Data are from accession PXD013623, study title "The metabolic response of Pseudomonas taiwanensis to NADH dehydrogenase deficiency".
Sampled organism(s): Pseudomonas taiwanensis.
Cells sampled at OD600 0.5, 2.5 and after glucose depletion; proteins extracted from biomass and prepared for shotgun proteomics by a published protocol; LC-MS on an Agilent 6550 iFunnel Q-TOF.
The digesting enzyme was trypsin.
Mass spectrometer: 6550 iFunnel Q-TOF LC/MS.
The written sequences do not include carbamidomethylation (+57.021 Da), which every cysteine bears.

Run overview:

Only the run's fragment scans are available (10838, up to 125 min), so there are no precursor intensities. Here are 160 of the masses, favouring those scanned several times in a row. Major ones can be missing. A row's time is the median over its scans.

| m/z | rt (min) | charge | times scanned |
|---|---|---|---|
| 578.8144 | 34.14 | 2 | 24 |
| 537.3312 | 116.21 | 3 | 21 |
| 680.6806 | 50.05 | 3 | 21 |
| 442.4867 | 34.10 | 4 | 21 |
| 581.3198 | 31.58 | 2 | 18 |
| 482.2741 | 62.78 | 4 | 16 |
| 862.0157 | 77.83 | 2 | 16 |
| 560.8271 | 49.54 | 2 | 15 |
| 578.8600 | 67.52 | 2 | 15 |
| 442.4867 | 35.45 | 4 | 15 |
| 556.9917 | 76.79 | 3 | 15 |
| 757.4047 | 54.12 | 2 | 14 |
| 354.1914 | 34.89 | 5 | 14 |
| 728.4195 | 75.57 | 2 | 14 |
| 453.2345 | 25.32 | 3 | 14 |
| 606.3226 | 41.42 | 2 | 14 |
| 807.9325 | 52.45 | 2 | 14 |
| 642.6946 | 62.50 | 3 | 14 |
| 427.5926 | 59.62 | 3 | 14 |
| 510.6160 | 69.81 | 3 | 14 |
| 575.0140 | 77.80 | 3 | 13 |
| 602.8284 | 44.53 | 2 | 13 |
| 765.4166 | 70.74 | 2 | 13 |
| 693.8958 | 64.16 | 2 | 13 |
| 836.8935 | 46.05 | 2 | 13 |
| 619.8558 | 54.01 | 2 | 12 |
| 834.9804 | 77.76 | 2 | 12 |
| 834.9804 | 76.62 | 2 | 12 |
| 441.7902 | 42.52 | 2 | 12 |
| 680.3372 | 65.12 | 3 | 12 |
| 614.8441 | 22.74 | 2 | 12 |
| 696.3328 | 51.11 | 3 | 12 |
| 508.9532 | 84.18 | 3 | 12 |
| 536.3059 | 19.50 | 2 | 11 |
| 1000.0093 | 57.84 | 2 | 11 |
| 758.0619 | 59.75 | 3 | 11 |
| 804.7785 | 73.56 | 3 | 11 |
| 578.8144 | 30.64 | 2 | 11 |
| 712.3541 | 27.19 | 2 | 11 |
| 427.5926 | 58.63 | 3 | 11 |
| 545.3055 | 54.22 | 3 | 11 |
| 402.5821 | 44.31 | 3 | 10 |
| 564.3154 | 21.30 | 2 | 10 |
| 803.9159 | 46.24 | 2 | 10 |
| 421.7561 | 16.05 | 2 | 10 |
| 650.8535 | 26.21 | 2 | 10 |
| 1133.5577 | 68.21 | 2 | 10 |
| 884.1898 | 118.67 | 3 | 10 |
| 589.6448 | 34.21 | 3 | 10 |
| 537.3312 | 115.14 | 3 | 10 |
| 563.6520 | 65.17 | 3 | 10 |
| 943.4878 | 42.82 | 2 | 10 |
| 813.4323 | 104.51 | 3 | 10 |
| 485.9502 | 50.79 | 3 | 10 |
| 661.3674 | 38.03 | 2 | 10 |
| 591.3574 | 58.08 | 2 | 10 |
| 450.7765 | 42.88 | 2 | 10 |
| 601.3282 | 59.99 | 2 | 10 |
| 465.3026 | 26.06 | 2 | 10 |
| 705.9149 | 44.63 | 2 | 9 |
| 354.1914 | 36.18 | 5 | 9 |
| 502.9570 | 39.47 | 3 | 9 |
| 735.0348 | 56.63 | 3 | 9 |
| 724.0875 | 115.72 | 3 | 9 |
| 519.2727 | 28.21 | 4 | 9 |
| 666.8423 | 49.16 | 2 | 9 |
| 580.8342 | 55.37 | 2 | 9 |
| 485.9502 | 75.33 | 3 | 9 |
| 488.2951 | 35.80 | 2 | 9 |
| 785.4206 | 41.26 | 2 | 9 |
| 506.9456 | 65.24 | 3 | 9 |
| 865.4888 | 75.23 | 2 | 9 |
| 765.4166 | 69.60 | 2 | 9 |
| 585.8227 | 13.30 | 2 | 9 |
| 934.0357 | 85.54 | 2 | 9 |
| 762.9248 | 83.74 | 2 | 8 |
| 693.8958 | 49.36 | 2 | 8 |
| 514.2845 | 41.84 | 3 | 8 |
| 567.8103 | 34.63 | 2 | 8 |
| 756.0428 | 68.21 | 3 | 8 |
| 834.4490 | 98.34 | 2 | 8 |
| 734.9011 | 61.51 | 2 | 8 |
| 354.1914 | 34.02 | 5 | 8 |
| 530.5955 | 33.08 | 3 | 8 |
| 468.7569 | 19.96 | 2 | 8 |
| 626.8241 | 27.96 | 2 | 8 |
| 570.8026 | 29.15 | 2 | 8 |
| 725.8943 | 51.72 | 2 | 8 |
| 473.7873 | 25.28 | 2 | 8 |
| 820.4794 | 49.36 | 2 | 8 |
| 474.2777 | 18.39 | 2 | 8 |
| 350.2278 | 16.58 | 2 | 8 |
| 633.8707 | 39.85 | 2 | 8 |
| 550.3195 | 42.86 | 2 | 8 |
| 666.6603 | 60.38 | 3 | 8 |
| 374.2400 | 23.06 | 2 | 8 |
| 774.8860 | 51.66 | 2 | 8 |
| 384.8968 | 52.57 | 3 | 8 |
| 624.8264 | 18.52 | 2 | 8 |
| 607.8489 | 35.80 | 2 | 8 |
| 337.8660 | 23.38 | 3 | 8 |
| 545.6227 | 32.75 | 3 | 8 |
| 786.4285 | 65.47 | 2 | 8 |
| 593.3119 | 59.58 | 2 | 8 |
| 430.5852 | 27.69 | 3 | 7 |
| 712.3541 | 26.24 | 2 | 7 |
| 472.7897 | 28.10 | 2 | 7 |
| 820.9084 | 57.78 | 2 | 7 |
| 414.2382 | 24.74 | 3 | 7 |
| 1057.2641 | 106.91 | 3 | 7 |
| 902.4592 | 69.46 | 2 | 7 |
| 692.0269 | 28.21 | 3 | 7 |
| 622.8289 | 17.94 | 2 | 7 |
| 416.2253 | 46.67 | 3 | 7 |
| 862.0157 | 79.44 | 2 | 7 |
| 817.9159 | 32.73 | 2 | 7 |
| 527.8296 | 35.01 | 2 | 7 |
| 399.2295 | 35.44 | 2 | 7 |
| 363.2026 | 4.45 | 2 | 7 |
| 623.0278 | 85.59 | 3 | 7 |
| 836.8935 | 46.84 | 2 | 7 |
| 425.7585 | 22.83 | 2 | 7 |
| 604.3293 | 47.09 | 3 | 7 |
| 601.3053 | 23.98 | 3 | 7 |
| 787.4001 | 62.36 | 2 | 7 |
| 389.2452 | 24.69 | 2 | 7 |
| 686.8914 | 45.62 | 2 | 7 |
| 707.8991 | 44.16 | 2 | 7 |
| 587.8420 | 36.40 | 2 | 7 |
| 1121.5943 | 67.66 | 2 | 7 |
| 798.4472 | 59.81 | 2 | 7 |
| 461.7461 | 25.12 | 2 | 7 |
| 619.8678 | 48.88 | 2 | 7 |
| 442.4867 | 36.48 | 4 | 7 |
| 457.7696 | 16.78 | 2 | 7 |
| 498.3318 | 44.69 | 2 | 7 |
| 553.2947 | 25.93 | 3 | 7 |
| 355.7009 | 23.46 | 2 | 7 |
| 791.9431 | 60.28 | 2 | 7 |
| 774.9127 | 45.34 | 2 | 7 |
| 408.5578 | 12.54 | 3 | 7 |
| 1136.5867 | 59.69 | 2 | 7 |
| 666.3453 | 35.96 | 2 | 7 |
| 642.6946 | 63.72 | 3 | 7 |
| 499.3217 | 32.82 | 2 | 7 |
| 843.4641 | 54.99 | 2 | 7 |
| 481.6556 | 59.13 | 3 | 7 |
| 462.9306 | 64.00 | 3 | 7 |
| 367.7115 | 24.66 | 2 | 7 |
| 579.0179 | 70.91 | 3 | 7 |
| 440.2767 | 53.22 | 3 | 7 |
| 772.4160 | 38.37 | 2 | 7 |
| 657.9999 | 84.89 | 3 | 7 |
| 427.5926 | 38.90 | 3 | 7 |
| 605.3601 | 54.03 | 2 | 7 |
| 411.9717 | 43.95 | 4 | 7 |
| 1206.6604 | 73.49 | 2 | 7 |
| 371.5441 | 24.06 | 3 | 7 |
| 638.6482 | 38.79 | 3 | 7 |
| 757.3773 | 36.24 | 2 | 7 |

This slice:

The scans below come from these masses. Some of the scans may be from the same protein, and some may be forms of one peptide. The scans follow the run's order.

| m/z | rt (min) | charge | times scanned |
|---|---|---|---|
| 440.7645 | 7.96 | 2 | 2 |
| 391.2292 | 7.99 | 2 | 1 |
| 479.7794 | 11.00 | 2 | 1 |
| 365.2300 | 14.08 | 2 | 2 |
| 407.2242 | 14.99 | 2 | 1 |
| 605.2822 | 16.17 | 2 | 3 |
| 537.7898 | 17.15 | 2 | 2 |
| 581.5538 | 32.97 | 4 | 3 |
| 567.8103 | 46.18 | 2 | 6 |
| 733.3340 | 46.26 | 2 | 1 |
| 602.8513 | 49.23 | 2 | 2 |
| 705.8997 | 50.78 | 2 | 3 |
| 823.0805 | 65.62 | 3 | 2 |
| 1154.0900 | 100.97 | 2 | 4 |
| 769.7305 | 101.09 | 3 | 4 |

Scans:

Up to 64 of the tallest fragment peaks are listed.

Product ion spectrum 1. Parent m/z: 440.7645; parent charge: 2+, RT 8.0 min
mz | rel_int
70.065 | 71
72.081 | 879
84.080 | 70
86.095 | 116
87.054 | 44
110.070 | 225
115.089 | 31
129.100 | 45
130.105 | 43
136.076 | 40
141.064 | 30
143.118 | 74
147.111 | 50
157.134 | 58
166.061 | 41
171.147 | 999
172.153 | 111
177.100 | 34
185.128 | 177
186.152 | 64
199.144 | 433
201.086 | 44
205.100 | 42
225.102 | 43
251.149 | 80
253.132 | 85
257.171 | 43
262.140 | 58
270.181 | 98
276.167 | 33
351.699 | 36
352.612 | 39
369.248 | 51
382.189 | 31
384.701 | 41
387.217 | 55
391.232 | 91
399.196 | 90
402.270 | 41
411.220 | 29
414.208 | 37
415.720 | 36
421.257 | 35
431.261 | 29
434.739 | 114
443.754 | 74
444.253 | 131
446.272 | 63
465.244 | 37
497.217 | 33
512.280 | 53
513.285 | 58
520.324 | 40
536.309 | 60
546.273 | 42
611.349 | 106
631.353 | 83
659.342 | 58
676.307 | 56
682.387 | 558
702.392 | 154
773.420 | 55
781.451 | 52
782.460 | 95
Labelled peaks:
- y1 +K, 147.111
- y2 +D, 262.140
- y3 +H, 399.196
- y4 +L, 512.280
- y5 +V, 611.349
- y6 +A, 682.387
- y7 +V, 781.451
- y7^2, 391.232
- b2 +VV, 199.144
- b3 +A, 270.181
- b4 +V, 369.248
- y1-H2O, 129.100
- a2, 171.147
- internal LH, 251.149
- internal AVLH, 421.257
- internal VLHD, 465.244
- immonium V, 72.081
- immonium K-NH3, 84.080
- immonium L/I, 86.095
- immonium H, 110.070
What it could be:
#1 VVAVLHDK	near certain
From: Branched-chain amino acid ABC transporter substrate-binding protein (HU747_21320, A0ABR6VCN4)

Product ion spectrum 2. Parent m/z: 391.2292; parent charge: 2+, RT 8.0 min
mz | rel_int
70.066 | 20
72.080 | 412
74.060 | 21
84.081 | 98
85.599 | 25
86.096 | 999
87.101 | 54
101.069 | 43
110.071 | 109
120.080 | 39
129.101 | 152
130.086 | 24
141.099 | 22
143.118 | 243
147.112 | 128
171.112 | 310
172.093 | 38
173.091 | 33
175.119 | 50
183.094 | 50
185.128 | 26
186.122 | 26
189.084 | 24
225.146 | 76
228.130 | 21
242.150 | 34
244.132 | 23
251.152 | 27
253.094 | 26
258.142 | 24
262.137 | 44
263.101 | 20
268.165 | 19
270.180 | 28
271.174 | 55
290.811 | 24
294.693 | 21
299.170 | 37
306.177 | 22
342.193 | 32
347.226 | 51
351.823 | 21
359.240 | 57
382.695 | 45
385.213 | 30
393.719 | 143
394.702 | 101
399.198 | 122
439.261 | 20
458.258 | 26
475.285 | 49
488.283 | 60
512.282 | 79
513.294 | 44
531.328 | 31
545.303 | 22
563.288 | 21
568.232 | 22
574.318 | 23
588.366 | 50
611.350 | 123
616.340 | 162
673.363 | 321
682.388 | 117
Against scan 1, this peptide measures about 99.07 Da lighter. The peaks in common include scan 1's y1, y2, y3, y4, y5 and y6. Moved by the same mass: scan 1's b3 to 171.112 (b2 here), b4 to 270.180 (b3 here).
Labelled peaks:
- y1 +K, 147.112
- y2 +D, 262.137
- y3 +H, 399.198
- y4 +L, 512.282
- y5 +V, 611.350
- y5^2, 306.177
- y6 +A, 682.388
- b2 +VA, 171.112
- b3 +V, 270.180
- y1-H2O, 129.101
- y1-NH3, 130.086
- y2-H2O, 244.132
- a2, 143.118
- internal LH, 251.152
- internal HD, 253.094
- immonium V, 72.080
- immonium K-NH3, 84.081
- immonium L/I, 86.096
- immonium H, 110.071
- immonium L/I iso1, 87.101
What it could be:
#1 VAVLHDK	near certain
From: Branched-chain amino acid ABC transporter substrate-binding protein (HU747_21320, A0ABR6VCN4)

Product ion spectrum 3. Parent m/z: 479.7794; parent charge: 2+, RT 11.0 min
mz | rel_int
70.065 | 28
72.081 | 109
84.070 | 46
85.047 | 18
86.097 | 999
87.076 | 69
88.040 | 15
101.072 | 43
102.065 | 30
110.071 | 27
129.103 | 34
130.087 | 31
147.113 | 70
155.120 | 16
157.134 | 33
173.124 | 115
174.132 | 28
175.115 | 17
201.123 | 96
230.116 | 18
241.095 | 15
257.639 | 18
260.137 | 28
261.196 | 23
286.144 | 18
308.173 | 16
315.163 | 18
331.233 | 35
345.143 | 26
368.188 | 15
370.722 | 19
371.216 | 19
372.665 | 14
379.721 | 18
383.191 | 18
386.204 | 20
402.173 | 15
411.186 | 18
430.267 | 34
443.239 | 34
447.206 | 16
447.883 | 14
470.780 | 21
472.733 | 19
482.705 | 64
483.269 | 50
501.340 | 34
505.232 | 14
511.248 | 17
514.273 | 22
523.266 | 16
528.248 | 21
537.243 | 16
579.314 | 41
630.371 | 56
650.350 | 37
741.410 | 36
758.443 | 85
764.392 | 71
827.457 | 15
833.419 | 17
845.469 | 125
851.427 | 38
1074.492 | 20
Labelled peaks:
- y1 +K, 147.113
- y3 +AL, 331.233
- y5 +AV, 501.340
- y6 +E, 630.371
- y7 +Q, 758.443
- y7^2, 379.721
- y8 +S, 845.469
- b2 +IS, 201.123
- y1-H2O, 129.103
- y1-NH3, 130.087
- y7-NH3, 741.410
- y7-H2O^2, 370.722
- y7-NH3^2, 371.216
- y8-H2O, 827.457
- b5-H2O, 511.248
- prec-H2O^2, 470.780
- immonium V, 72.081
- immonium L/I, 86.097
- immonium Q, 101.072
What it could be:
#1 ISQEAVALK	near certain
From: Bifunctional chorismate mutase/prephenate dehydratase (pheA, A0A7L9GN65)

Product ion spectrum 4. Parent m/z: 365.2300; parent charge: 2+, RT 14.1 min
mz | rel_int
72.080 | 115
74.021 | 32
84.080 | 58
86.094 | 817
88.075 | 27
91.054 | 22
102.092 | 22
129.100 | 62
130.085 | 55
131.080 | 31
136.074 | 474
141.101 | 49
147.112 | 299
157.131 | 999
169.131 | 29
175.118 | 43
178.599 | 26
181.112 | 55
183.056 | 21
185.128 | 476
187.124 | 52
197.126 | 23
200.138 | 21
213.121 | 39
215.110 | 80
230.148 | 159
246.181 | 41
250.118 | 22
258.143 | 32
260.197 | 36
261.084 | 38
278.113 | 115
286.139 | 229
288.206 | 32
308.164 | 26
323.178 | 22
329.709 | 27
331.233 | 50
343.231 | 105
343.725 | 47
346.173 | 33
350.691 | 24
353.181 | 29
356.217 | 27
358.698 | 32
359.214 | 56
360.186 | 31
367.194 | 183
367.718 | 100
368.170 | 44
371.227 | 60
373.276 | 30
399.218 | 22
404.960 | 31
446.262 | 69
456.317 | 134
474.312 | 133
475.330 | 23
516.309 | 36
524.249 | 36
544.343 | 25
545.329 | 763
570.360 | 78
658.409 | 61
Labelled peaks:
- y1 +K, 147.112
- y2 +I, 260.197
- y3 +A, 331.233
- y4 +D, 446.262
- y5 +V, 545.329
- y6 +I, 658.409
- y6^2, 329.709
- b2 +AI, 185.128
- b4 +VD, 399.218
- y1-H2O, 129.100
- y1-NH3, 130.085
- a2, 157.131
- a4, 371.227
- prec-H2O^2, 356.217
- internal VDA, 286.139
- immonium V, 72.080
- immonium K-NH3, 84.080
- immonium L/I, 86.094
What it could be:
#1 AIVDAIK	very likely
From: Branched-chain amino acid ABC transporter substrate-binding protein (HU747_21320, A0ABR6VCN4)

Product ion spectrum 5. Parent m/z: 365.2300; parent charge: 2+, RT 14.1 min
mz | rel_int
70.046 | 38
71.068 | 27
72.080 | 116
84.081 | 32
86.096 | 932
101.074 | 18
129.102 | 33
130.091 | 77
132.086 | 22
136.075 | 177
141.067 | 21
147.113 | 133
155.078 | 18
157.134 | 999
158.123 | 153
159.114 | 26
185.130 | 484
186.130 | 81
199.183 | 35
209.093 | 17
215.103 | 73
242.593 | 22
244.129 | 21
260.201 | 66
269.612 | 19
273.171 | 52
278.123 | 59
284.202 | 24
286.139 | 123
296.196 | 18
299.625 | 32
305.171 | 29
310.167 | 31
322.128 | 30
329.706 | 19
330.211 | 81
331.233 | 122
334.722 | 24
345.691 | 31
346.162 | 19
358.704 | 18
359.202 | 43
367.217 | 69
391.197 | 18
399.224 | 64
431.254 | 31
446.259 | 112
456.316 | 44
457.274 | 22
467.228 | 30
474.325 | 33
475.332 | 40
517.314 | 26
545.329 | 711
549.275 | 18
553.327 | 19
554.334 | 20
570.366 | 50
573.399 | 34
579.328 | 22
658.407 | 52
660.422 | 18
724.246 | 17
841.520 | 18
Same precursor as scan 4 and at about the same time. Shared peaks include scan 4's b4, y1, y2, y3, y4, y5, y6 and y6^2.
Labelled peaks:
- y1 +K, 147.113
- y2 +I, 260.201
- y3 +A, 331.233
- y4 +D, 446.259
- y5 +V, 545.329
- y5^2, 273.171
- y6 +I, 658.407
- y6^2, 329.706
- b2 +AI, 185.130
- b3 +V, 284.202
- b4 +D, 399.224
- y1-H2O, 129.102
- a2, 157.134
- internal VD, 215.103
- internal VDA, 286.139
- immonium V, 72.080
- immonium K-NH3, 84.081
- immonium L/I, 86.096
What it could be:
#1 AIVDAIK	very likely
From: Branched-chain amino acid ABC transporter substrate-binding protein (HU747_21320, A0ABR6VCN4)

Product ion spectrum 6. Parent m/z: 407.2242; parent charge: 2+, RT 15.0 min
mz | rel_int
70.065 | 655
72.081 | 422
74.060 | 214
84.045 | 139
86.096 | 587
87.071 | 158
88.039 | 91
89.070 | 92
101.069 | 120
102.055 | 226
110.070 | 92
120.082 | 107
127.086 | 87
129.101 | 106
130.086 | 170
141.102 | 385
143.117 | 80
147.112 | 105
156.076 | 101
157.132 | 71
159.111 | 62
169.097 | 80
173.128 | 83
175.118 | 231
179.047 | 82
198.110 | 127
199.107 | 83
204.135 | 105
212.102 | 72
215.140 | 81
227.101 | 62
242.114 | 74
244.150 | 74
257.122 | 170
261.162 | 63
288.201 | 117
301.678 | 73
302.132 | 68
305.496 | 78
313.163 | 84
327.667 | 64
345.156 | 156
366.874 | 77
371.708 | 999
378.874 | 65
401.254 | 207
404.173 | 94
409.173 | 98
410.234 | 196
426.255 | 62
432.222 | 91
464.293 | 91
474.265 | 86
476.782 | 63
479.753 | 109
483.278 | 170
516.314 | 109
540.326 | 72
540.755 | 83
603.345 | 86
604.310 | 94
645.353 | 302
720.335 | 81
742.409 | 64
Labelled peaks:
- y1 +R, 175.118
- y2 +L, 288.201
- y4 +DL, 516.314
- y5 +E, 645.353
- y6 +P, 742.409
- y6^2, 371.708
- b2 +AP, 169.097
- a2, 141.102
- immonium P, 70.065
- immonium E-H2O, 84.045
- immonium L/I, 86.096
- immonium D, 88.039
- immonium E, 102.055
What it could be:
#1 APEDLLR	very likely
From: SDR family NAD(P)-dependent oxidoreductase (HU747_04180, A0ABR6V2Q5)

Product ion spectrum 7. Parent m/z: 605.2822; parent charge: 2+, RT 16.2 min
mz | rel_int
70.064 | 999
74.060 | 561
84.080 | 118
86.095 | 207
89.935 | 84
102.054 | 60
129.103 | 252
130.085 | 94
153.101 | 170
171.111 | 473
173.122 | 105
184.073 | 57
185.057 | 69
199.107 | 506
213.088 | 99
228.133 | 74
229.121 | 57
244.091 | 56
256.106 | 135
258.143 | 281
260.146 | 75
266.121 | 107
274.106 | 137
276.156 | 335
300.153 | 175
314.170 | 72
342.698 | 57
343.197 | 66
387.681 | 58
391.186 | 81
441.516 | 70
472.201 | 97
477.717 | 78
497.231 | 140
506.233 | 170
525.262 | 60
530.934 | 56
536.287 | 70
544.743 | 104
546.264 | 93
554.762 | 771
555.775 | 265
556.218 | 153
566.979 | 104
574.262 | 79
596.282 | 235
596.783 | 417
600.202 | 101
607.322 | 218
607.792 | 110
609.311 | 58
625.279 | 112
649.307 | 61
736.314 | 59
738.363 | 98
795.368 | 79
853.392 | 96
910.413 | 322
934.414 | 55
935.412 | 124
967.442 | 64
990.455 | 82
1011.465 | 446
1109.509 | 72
Labelled peaks:
- y2 +EK, 276.156
- y3 +D, 391.186
- y5 +SF, 625.279
- y6 +L, 738.363
- y7 +D, 853.392
- y8 +G, 910.413
- y9 +T, 1011.465
- y9^2, 506.233
- y10^2 +P, 554.762
- b2 +TP, 199.107
- b3 +T, 300.153
- b5 +GD, 472.201
- b9, 934.414
- y1-H2O, 129.103
- y1-NH3, 130.085
- y2-H2O, 258.143
- y9-H2O^2, 497.231
- a1, 74.060
- a2, 171.111
- prec-H2O^2, 596.282
- immonium P, 70.064
- immonium K-NH3, 84.080
- immonium L/I, 86.095
- immonium E, 102.054
What it could be:
#1 TPTGDLSFDEK	near certain
From: Branched-chain amino acid ABC transporter substrate-binding protein (HU747_21320, A0ABR6VCN4)

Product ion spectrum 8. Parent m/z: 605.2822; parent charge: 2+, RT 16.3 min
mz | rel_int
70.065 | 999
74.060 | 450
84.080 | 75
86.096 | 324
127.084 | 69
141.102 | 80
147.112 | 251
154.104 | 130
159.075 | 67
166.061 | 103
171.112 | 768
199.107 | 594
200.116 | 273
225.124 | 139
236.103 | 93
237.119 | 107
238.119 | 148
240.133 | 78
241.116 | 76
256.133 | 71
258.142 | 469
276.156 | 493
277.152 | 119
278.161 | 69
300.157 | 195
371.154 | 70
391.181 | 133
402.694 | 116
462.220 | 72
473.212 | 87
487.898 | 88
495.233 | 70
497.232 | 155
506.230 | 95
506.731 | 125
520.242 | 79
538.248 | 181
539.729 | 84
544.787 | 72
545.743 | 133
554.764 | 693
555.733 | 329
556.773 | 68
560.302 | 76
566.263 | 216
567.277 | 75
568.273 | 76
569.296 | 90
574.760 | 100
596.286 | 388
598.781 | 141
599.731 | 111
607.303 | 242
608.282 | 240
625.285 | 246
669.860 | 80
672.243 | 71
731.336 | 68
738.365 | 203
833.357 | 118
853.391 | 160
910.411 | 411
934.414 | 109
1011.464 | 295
The same precursor as scan 7 and at about the same time. Recurring here: that scan's y3, y5, y6, y7, y8, y9, y9^2 and y10^2.
Labelled peaks:
- y1 +K, 147.112
- y2 +E, 276.156
- y3 +D, 391.181
- y4 +F, 538.248
- y5 +S, 625.285
- y6 +L, 738.365
- y7 +D, 853.391
- y8 +G, 910.411
- y9 +T, 1011.464
- y9^2, 506.230
- y10^2 +P, 554.764
- b2 +TP, 199.107
- b3 +T, 300.157
- b9, 934.414
- y2-H2O, 258.142
- y4-H2O, 520.242
- y9-H2O^2, 497.232
- b6-H2O, 567.277
- a1, 74.060
- a2, 171.112
- prec-H2O^2, 596.286
- internal TG, 159.075
- internal PTGD, 371.154
- immonium P, 70.065
- immonium K-NH3, 84.080
- immonium L/I, 86.096
What it could be:
#1 TPTGDLSFDEK	near certain
From: Branched-chain amino acid ABC transporter substrate-binding protein (HU747_21320, A0ABR6VCN4)

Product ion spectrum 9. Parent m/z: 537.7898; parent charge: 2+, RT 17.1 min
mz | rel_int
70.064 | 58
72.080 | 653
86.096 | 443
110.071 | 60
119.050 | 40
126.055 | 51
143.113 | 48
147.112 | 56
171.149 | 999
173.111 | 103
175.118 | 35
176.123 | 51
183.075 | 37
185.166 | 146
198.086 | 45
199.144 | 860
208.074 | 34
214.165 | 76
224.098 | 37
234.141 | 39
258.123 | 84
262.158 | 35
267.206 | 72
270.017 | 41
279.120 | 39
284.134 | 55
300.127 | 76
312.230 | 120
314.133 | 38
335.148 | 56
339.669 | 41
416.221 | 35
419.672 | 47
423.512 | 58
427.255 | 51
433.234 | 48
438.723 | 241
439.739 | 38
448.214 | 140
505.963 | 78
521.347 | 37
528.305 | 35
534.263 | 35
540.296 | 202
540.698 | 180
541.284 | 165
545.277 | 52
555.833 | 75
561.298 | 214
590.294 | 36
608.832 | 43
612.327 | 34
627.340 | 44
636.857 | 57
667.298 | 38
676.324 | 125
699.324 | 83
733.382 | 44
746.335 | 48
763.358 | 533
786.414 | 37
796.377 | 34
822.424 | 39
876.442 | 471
Labelled peaks:
- y1 +R, 175.118
- y4 +GTD, 448.214
- y5 +L, 561.298
- y6 +D, 676.324
- y7 +S, 763.358
- y8 +I, 876.442
- y8^2, 438.723
- b2 +VV, 199.144
- b3 +I, 312.230
- y7-NH3, 746.335
- a2, 171.149
- immonium V, 72.080
- immonium L/I, 86.096
What it could be:
#1 VVISDLGTDR	near certain
From: SDR family NAD(P)-dependent oxidoreductase (HU747_17025, A0ABR6VBL6)

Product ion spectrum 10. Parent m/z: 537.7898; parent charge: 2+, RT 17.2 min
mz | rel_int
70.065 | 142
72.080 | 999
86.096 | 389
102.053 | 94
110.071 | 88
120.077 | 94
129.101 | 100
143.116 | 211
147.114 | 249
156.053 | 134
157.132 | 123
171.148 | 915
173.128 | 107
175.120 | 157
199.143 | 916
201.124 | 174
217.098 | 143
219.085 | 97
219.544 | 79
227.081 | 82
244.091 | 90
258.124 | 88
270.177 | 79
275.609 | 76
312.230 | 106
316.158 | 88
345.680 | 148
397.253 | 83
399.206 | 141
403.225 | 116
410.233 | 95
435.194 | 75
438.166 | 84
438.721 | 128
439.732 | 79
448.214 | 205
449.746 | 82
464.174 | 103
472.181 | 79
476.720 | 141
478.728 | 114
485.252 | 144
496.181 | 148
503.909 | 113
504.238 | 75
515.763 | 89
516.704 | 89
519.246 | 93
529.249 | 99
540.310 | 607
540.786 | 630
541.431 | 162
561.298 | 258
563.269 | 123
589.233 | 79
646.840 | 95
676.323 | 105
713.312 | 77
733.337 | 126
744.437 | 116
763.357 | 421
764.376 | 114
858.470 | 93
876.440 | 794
The same precursor as scan 9 and at about the same time. Recurring here: that scan's b3, y1, y4, y5, y6, y7, y8 and y8^2.
Labelled peaks:
- y1 +R, 175.120
- y4 +GTD, 448.214
- y5 +L, 561.298
- y6 +D, 676.323
- y7 +S, 763.357
- y8 +I, 876.440
- y8^2, 438.721
- b2 +VV, 199.143
- b3 +I, 312.230
- a2, 171.148
- internal IS-CO, 173.128
- internal IS, 201.124
- immonium V, 72.080
- immonium L/I, 86.096
What it could be:
#1 VVISDLGTDR	near certain
From: SDR family NAD(P)-dependent oxidoreductase (HU747_17025, A0ABR6VBL6)

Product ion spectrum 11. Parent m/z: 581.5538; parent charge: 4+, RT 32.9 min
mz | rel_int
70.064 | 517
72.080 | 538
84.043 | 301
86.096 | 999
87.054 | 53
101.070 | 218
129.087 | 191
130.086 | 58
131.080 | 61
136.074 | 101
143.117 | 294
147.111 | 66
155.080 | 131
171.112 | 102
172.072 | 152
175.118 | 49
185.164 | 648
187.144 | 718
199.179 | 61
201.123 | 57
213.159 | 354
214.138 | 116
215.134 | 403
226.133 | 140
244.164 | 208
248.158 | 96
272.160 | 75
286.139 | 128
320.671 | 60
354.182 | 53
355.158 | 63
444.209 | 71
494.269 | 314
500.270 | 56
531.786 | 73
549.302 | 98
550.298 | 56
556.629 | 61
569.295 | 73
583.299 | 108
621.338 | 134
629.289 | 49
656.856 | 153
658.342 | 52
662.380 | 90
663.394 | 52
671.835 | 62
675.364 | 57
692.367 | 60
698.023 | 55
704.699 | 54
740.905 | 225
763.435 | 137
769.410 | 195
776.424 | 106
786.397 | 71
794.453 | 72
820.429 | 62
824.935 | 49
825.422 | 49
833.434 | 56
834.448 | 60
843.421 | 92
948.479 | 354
Labelled peaks:
- y1 +K, 147.111
- y2 +P, 244.164
- y7, 794.453
- y11^2, 621.338
- y12^2 +A, 656.856
- y13^2 +A, 692.367
- y14^2 +P, 740.905
- y14^3, 494.269
- y15^2 +G, 769.410
- y16^2 +Q, 833.434
- b3 +TIG, 272.160
- b5 +LD, 500.270
- b7 +SA, 658.342
- b8 +Q, 786.397
- b9 +G, 843.421
- y1-NH3, 130.086
- y16-NH3^2, 824.935
- b6-H2O, 569.295
- b9-H2O, 825.422
- a2, 187.144
- internal GP, 155.080
- internal GN, 172.072
- immonium P, 70.064
- immonium V, 72.080
- immonium Q-NH3, 84.043
- immonium L/I, 86.096
- immonium N, 87.054
- immonium Q, 101.070
- immonium Y, 136.074
What it could be:
#1 TIGLDSAQGPAAGNYIADHVKPK	near certain
From: Branched-chain amino acid ABC transporter substrate-binding protein (HU747_21320, A0ABR6VCN4)
Probable second peptide in the scan: GLDITLTTTAR (2+), giving b2 171.112, y1 175.118, b3 286.139, y5 549.302, y6 662.380, y7 763.435

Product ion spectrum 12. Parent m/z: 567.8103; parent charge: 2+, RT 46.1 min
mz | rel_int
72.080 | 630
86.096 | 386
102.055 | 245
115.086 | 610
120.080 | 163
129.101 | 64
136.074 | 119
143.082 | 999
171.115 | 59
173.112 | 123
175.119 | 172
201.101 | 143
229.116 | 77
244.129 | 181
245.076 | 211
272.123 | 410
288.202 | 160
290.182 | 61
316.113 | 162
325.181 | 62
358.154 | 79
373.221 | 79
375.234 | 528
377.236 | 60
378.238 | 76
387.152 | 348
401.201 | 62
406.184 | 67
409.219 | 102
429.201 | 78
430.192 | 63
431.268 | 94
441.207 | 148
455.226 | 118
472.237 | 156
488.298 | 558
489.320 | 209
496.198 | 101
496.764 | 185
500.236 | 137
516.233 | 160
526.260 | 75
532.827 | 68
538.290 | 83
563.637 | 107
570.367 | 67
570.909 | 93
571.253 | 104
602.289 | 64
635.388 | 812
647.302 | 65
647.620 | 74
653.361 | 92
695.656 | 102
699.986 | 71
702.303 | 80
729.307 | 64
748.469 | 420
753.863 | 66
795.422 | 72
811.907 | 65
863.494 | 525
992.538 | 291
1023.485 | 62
Labelled peaks: no assignments
What it could be: unassigned

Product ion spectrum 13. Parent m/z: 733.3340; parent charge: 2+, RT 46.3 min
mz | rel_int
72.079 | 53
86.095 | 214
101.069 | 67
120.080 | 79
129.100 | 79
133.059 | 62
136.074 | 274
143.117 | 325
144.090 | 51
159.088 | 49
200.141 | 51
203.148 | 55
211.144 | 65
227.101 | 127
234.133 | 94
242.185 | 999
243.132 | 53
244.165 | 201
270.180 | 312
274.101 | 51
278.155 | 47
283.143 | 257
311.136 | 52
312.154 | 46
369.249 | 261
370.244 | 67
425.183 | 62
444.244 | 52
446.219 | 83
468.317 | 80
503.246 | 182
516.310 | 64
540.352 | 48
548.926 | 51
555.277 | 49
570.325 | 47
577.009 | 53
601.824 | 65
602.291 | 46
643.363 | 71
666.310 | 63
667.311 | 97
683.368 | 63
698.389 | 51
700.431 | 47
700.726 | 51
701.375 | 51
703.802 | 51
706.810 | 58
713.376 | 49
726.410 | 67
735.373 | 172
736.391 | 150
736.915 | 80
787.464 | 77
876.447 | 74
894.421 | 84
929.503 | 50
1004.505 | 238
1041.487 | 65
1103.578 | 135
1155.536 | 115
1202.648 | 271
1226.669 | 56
Labelled peaks:
- y4, 446.219
- y5 +G, 503.246
- y6 +Y, 666.310
- y8 +DI, 894.421
- y9 +F, 1041.487
- y10 +N, 1155.536
- b2 +YF, 311.136
- b3 +N, 425.183
- a2, 283.143
- immonium L/I, 86.095
- immonium F, 120.080
- immonium Y, 136.074
What it could be:
#1 YFNFDIYGPDSK	near certain
From: ABC transporter substrate-binding protein (ICN73_25615, A0A7L9GFX2)

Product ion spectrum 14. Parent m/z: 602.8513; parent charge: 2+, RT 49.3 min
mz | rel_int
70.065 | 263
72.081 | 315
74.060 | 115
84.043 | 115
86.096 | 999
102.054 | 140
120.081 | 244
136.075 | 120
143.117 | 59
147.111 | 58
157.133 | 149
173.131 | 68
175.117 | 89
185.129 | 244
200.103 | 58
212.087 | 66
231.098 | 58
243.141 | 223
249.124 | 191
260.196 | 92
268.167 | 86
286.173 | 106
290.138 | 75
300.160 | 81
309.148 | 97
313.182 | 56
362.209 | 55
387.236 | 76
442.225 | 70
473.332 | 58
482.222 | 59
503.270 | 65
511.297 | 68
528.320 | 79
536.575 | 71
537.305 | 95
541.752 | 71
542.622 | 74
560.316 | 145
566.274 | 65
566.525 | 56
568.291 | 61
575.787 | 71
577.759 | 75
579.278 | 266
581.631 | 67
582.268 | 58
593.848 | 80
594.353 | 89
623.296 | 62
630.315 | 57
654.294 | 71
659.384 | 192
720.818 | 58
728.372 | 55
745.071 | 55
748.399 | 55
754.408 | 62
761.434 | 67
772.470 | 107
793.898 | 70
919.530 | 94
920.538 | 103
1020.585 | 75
Labelled peaks:
- y1 +R, 175.117
- y5, 560.316
- y6 +V, 659.384
- y7 +L, 772.470
- y8 +F, 919.530
- y9 +T, 1020.585
- b2 +IA, 185.129
- b3 +T, 286.173
- y10-H2O^2, 537.305
- b3-H2O, 268.167
- b5-H2O, 528.320
- a2, 157.133
- prec-H2O^2, 593.848
- prec-NH3^2, 594.353
- internal TF, 249.124
- internal TFL, 362.209
- immonium V, 72.081
- immonium T, 74.060
- immonium L/I, 86.096
- immonium F, 120.081
- y8 iso1, 920.538
What it could be:
#1 IATFLVNLSAR	near certain
From: Fumarate/nitrate reduction transcriptional regulator Fnr (fnr, A0ABR6VBY0)

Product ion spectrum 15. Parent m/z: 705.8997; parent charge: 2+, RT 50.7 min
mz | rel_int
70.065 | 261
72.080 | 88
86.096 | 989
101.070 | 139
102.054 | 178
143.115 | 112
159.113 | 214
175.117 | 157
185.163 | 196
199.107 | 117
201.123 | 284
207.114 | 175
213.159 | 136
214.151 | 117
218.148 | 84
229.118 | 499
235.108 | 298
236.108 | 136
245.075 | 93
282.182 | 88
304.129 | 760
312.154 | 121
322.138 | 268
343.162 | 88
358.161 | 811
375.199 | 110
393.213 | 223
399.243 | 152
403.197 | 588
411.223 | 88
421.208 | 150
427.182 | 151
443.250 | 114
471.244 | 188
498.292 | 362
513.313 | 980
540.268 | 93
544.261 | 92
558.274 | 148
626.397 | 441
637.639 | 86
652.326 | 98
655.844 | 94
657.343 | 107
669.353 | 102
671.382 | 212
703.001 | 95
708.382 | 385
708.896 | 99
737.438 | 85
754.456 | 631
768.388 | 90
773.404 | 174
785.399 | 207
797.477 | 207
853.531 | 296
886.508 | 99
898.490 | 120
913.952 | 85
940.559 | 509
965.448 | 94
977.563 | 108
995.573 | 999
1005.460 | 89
Labelled peaks:
- y1 +R, 175.117
- y4 +PQL, 513.313
- y5 +L, 626.397
- y6 +Q, 754.456
- y7 +V, 853.531
- y8 +S, 940.559
- b2 +LD, 229.118
- b3 +E, 358.161
- b4 +L, 471.244
- b5 +S, 558.274
- b6 +V, 657.343
- b7 +Q, 785.399
- b8 +L, 898.490
- y6-NH3, 737.438
- b5-H2O, 540.268
- b7-NH3, 768.388
- a2, 201.123
- a4, 443.250
- internal DE, 245.075
- immonium P, 70.065
- immonium V, 72.080
- immonium L/I, 86.096
- immonium Q, 101.070
- immonium E, 102.054
What it could be:
#1 LDELSVQLPQLR	near certain
From: Fumarate/nitrate reduction transcriptional regulator Fnr (fnr, A0ABR6VBY0)

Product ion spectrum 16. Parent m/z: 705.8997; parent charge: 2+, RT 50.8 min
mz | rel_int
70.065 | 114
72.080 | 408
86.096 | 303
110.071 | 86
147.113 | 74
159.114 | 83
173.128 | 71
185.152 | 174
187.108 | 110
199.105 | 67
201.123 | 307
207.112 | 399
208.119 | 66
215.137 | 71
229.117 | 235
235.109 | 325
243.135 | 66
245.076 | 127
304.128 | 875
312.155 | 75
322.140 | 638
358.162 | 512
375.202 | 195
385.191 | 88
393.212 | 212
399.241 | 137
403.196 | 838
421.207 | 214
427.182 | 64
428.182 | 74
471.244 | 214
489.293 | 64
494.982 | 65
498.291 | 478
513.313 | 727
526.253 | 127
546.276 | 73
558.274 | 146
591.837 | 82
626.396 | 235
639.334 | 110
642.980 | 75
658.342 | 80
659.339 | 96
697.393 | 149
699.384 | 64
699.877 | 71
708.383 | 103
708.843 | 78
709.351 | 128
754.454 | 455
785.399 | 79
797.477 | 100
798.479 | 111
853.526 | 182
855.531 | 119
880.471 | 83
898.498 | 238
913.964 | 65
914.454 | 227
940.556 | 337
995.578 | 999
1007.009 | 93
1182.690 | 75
The same precursor as scan 15 and at about the same time. Recurring here: scan 15's b5, b7, b8, y4, y5, y6, y7 and y8.
Labelled peaks:
- y4, 513.313
- y5 +L, 626.396
- y6 +Q, 754.454
- y7 +V, 853.526
- y8 +S, 940.556
- y10 +EL, 1182.690
- y10^2, 591.837
- b2 +LD, 229.117
- b3 +E, 358.162
- b4 +L, 471.244
- b5 +S, 558.274
- b7 +VQ, 785.399
- b8 +L, 898.498
- b6-H2O, 639.334
- b8-H2O, 880.471
- a2, 201.123
- prec-NH3^2, 697.393
- immonium P, 70.065
- immonium V, 72.080
- immonium L/I, 86.096
What it could be:
#1 LDELSVQLPQLR	near certain
From: Fumarate/nitrate reduction transcriptional regulator Fnr (fnr, A0ABR6VBY0)

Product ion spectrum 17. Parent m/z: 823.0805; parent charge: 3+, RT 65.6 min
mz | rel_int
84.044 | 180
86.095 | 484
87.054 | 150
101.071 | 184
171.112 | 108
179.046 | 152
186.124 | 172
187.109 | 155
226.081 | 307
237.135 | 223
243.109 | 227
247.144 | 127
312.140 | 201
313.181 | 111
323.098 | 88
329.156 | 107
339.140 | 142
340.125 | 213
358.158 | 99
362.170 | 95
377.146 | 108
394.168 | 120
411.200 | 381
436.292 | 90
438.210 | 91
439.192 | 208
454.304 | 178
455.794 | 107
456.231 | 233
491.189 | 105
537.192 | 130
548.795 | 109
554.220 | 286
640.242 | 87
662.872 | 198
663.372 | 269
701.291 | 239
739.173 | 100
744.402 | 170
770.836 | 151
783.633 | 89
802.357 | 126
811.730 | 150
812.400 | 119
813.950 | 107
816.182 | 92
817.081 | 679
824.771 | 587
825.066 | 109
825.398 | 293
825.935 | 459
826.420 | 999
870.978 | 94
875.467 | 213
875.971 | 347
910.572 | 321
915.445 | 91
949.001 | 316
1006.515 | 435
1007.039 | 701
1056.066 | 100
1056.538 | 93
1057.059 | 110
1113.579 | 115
Labelled peaks:
- y8, 910.572
- y8^2, 455.794
- y12^2, 662.872
- y13^2 +Y, 744.402
- y14^2 +Y, 825.935
- y15^2 +V, 875.467
- y16^2 +F, 949.001
- y17^2 +D, 1006.515
- b2 +QN, 243.109
- b2-NH3, 226.081
- b3-H2O, 339.140
- b3-NH3, 340.125
- b4-H2O, 438.210
- b4-NH3, 439.192
- b5-NH3, 554.220
- b6-NH3, 701.291
- b13-NH3^2, 770.836
- a1, 101.071
- a3, 329.156
- prec-H2O^3, 817.081
- internal LG, 171.112
- internal FV, 247.144
- internal VDF, 362.170
- immonium E-H2O, 84.044
- immonium L/I, 86.095
- immonium N, 87.054
- y12^2 iso1, 663.372
- y15^2 iso1, 875.971
What it could be:
#1 QNNVDFVYYGGYHPELGLILR	very likely
From: Branched-chain amino acid ABC transporter substrate-binding protein (HU747_21320, A0ABR6VCN4)

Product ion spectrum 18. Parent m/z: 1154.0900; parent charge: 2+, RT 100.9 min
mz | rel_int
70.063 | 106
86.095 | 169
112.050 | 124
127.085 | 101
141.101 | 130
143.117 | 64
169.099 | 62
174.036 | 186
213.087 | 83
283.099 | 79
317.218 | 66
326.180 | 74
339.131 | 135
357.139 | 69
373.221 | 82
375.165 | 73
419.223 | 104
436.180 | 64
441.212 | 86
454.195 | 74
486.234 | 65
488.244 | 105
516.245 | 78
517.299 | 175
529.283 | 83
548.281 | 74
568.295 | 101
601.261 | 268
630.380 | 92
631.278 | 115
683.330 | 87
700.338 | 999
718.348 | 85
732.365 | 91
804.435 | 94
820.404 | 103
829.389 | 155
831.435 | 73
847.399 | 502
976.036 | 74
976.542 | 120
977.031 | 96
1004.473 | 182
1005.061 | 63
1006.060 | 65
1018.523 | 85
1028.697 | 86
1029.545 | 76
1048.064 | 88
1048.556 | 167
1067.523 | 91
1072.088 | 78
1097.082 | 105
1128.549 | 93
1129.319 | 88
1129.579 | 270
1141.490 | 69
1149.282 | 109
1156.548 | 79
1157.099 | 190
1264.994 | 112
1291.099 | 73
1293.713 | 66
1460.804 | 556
Labelled peaks:
- y3 +GIK, 317.218
- y5 +AE, 517.299
- y6 +I, 630.380
- y14, 1460.804
- y15^2 +F, 804.435
- y18^2 +PFV, 976.036
- y20^2 +SG, 1048.064
- b2 +DP, 213.087
- b4 +SG, 357.139
- b5 +P, 454.195
- b6 +F, 601.261
- b7 +V, 700.338
- b8 +F, 847.399
- b4-H2O, 339.131
- b5-H2O, 436.180
- b8-H2O, 829.389
- internal PA-CO, 141.101
- internal PA, 169.099
- internal PSGPF, 486.234
- immonium P, 70.063
- immonium L/I, 86.095
- y18^2 iso1, 976.542
- y20^2 iso1, 1048.556
What it could be:
#1 DPSGPFVFPAYSAVELIAEGIK	very likely
From: Branched-chain amino acid ABC transporter substrate-binding protein (HU747_21320, A0ABR6VCN4)

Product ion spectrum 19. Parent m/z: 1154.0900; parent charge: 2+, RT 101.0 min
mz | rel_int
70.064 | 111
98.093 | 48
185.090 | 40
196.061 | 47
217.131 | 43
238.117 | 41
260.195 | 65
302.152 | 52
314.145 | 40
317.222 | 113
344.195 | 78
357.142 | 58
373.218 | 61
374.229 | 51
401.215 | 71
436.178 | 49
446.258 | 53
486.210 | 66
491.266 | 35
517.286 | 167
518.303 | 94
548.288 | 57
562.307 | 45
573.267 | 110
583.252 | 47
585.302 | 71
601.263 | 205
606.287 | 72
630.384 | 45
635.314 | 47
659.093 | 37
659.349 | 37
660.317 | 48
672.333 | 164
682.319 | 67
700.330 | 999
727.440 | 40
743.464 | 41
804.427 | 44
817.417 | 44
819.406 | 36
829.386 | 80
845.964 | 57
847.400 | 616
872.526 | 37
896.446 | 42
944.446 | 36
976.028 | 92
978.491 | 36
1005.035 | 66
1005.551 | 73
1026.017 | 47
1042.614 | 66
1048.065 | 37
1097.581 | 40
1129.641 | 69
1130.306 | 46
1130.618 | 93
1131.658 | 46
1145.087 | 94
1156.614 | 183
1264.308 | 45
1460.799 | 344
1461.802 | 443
Same precursor as scan 18 and at about the same time. Recurring here: that scan's b7, b8, y3, y6, y14, y15^2, y18^2 and y20^2.
Labelled peaks:
- y2 +IK, 260.195
- y3 +G, 317.222
- y4 +E, 446.258
- y6 +IA, 630.384
- y7 +L, 743.464
- y8 +E, 872.526
- y10 +AV, 1042.614
- y11 +S, 1129.641
- y14 +PAY, 1460.799
- y15^2 +F, 804.427
- y18^2 +PFV, 976.028
- y20^2 +SG, 1048.065
- b4, 357.142
- b6 +PF, 601.263
- b7 +V, 700.330
- b8 +F, 847.400
- b9 +P, 944.446
- b5-H2O, 436.178
- b6-H2O, 583.252
- b7-H2O, 682.319
- b8-H2O, 829.386
- a2, 185.090
- a6, 573.267
- a7, 672.333
- a8, 819.406
- prec-H2O^2, 1145.087
- internal GPF, 302.152
- internal PFV, 344.195
- internal PFVF, 491.266
- internal PSGPFV, 585.302
- immonium P, 70.064
- y14 iso1, 1461.802
What it could be:
#1 DPSGPFVFPAYSAVELIAEGIK	near certain
From: Branched-chain amino acid ABC transporter substrate-binding protein (HU747_21320, A0ABR6VCN4)

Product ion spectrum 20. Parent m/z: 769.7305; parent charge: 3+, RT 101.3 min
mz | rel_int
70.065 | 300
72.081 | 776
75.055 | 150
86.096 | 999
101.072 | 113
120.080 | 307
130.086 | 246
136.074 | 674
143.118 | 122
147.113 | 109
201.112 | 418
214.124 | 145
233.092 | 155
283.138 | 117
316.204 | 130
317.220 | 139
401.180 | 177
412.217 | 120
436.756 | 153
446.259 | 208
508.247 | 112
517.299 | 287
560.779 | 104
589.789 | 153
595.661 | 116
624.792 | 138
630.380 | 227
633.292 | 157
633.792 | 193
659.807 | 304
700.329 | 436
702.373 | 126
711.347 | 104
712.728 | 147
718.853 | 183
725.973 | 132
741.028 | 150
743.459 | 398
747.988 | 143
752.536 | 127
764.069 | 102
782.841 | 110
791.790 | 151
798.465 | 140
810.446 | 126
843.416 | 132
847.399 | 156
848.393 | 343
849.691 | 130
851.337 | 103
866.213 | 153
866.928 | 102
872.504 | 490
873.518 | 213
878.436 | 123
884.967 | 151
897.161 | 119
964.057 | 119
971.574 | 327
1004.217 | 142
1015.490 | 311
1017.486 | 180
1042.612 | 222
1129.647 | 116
Same neutral mass as scan 18, at another charge and at about the same time. The peaks in common include scan 18's b7, b8, y3, y5 and y6.
Labelled peaks:
- y1 +K, 147.113
- y3 +GI, 317.220
- y4 +E, 446.259
- y5 +A, 517.299
- y6 +I, 630.380
- y7 +L, 743.459
- y8 +E, 872.504
- y8^2, 436.756
- y9 +V, 971.574
- y10 +A, 1042.612
- y11 +S, 1129.647
- b7, 700.329
- b8 +F, 847.399
- b10 +PA, 1015.490
- y1-NH3, 130.086
- prec-NH3^3, 764.069
- immonium P, 70.065
- immonium V, 72.081
- immonium L/I, 86.096
- immonium F, 120.080
- immonium Y, 136.074
What it could be:
#1 DPSGPFVFPAYSAVELIAEGIK	near certain
From: Branched-chain amino acid ABC transporter substrate-binding protein (HU747_21320, A0ABR6VCN4)

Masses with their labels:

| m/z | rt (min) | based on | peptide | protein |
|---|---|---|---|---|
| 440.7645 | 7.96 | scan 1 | VVAVLHDK | Branched-chain amino acid ABC transporter substrate-binding protein (A0ABR6VCN4) |
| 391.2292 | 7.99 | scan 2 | VAVLHDK | Branched-chain amino acid ABC transporter substrate-binding protein (A0ABR6VCN4) |
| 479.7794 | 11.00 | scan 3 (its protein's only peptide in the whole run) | ISQEAVALK | pheA (rests on one peptide) |
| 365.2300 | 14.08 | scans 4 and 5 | AIVDAIK | Branched-chain amino acid ABC transporter substrate-binding protein (A0ABR6VCN4) |
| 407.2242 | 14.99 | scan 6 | APEDLLR | SDR family NAD(P)-dependent oxidoreductase (A0ABR6V2Q5) |
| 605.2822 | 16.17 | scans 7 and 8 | TPTGDLSFDEK | Branched-chain amino acid ABC transporter substrate-binding protein (A0ABR6VCN4) |
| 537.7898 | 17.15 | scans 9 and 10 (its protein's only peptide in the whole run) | VVISDLGTDR | SDR family NAD(P)-dependent oxidoreductase (A0ABR6VBL6) (rests on one peptide) |
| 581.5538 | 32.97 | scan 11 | TIGLDSAQGPAAGNYIADHVKPK | Branched-chain amino acid ABC transporter substrate-binding protein (A0ABR6VCN4) |
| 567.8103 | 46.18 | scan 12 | unassigned | - |
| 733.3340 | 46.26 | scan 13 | YFNFDIYGPDSK | ABC transporter substrate-binding protein (A0A7L9GFX2) |
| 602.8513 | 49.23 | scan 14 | IATFLVNLSAR | fnr |
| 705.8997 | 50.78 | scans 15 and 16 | LDELSVQLPQLR | fnr |
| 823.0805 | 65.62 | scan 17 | QNNVDFVYYGGYHPELGLILR | Branched-chain amino acid ABC transporter substrate-binding protein (A0ABR6VCN4) |
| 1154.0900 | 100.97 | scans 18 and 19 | DPSGPFVFPAYSAVELIAEGIK | Branched-chain amino acid ABC transporter substrate-binding protein (A0ABR6VCN4) |
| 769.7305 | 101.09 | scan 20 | DPSGPFVFPAYSAVELIAEGIK | Branched-chain amino acid ABC transporter substrate-binding protein (A0ABR6VCN4) |

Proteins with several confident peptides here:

- Scans 1, 2, 4, 5, 7, 8, 11, 17, 18, 19 and 20: 7 peptides of Branched-chain amino acid ABC transporter substrate-binding protein (HU747_21320, A0ABR6VCN4). These scans cover residues 140-170, 214-234, 283-289, 294-315 and 336-346 of its 371 residues.
- Scans 14, 15 and 16: 2 peptides of Fumarate/nitrate reduction transcriptional regulator Fnr (fnr, A0ABR6VBY0). These scans cover residues 124-135 and 165-175 of its 244 residues.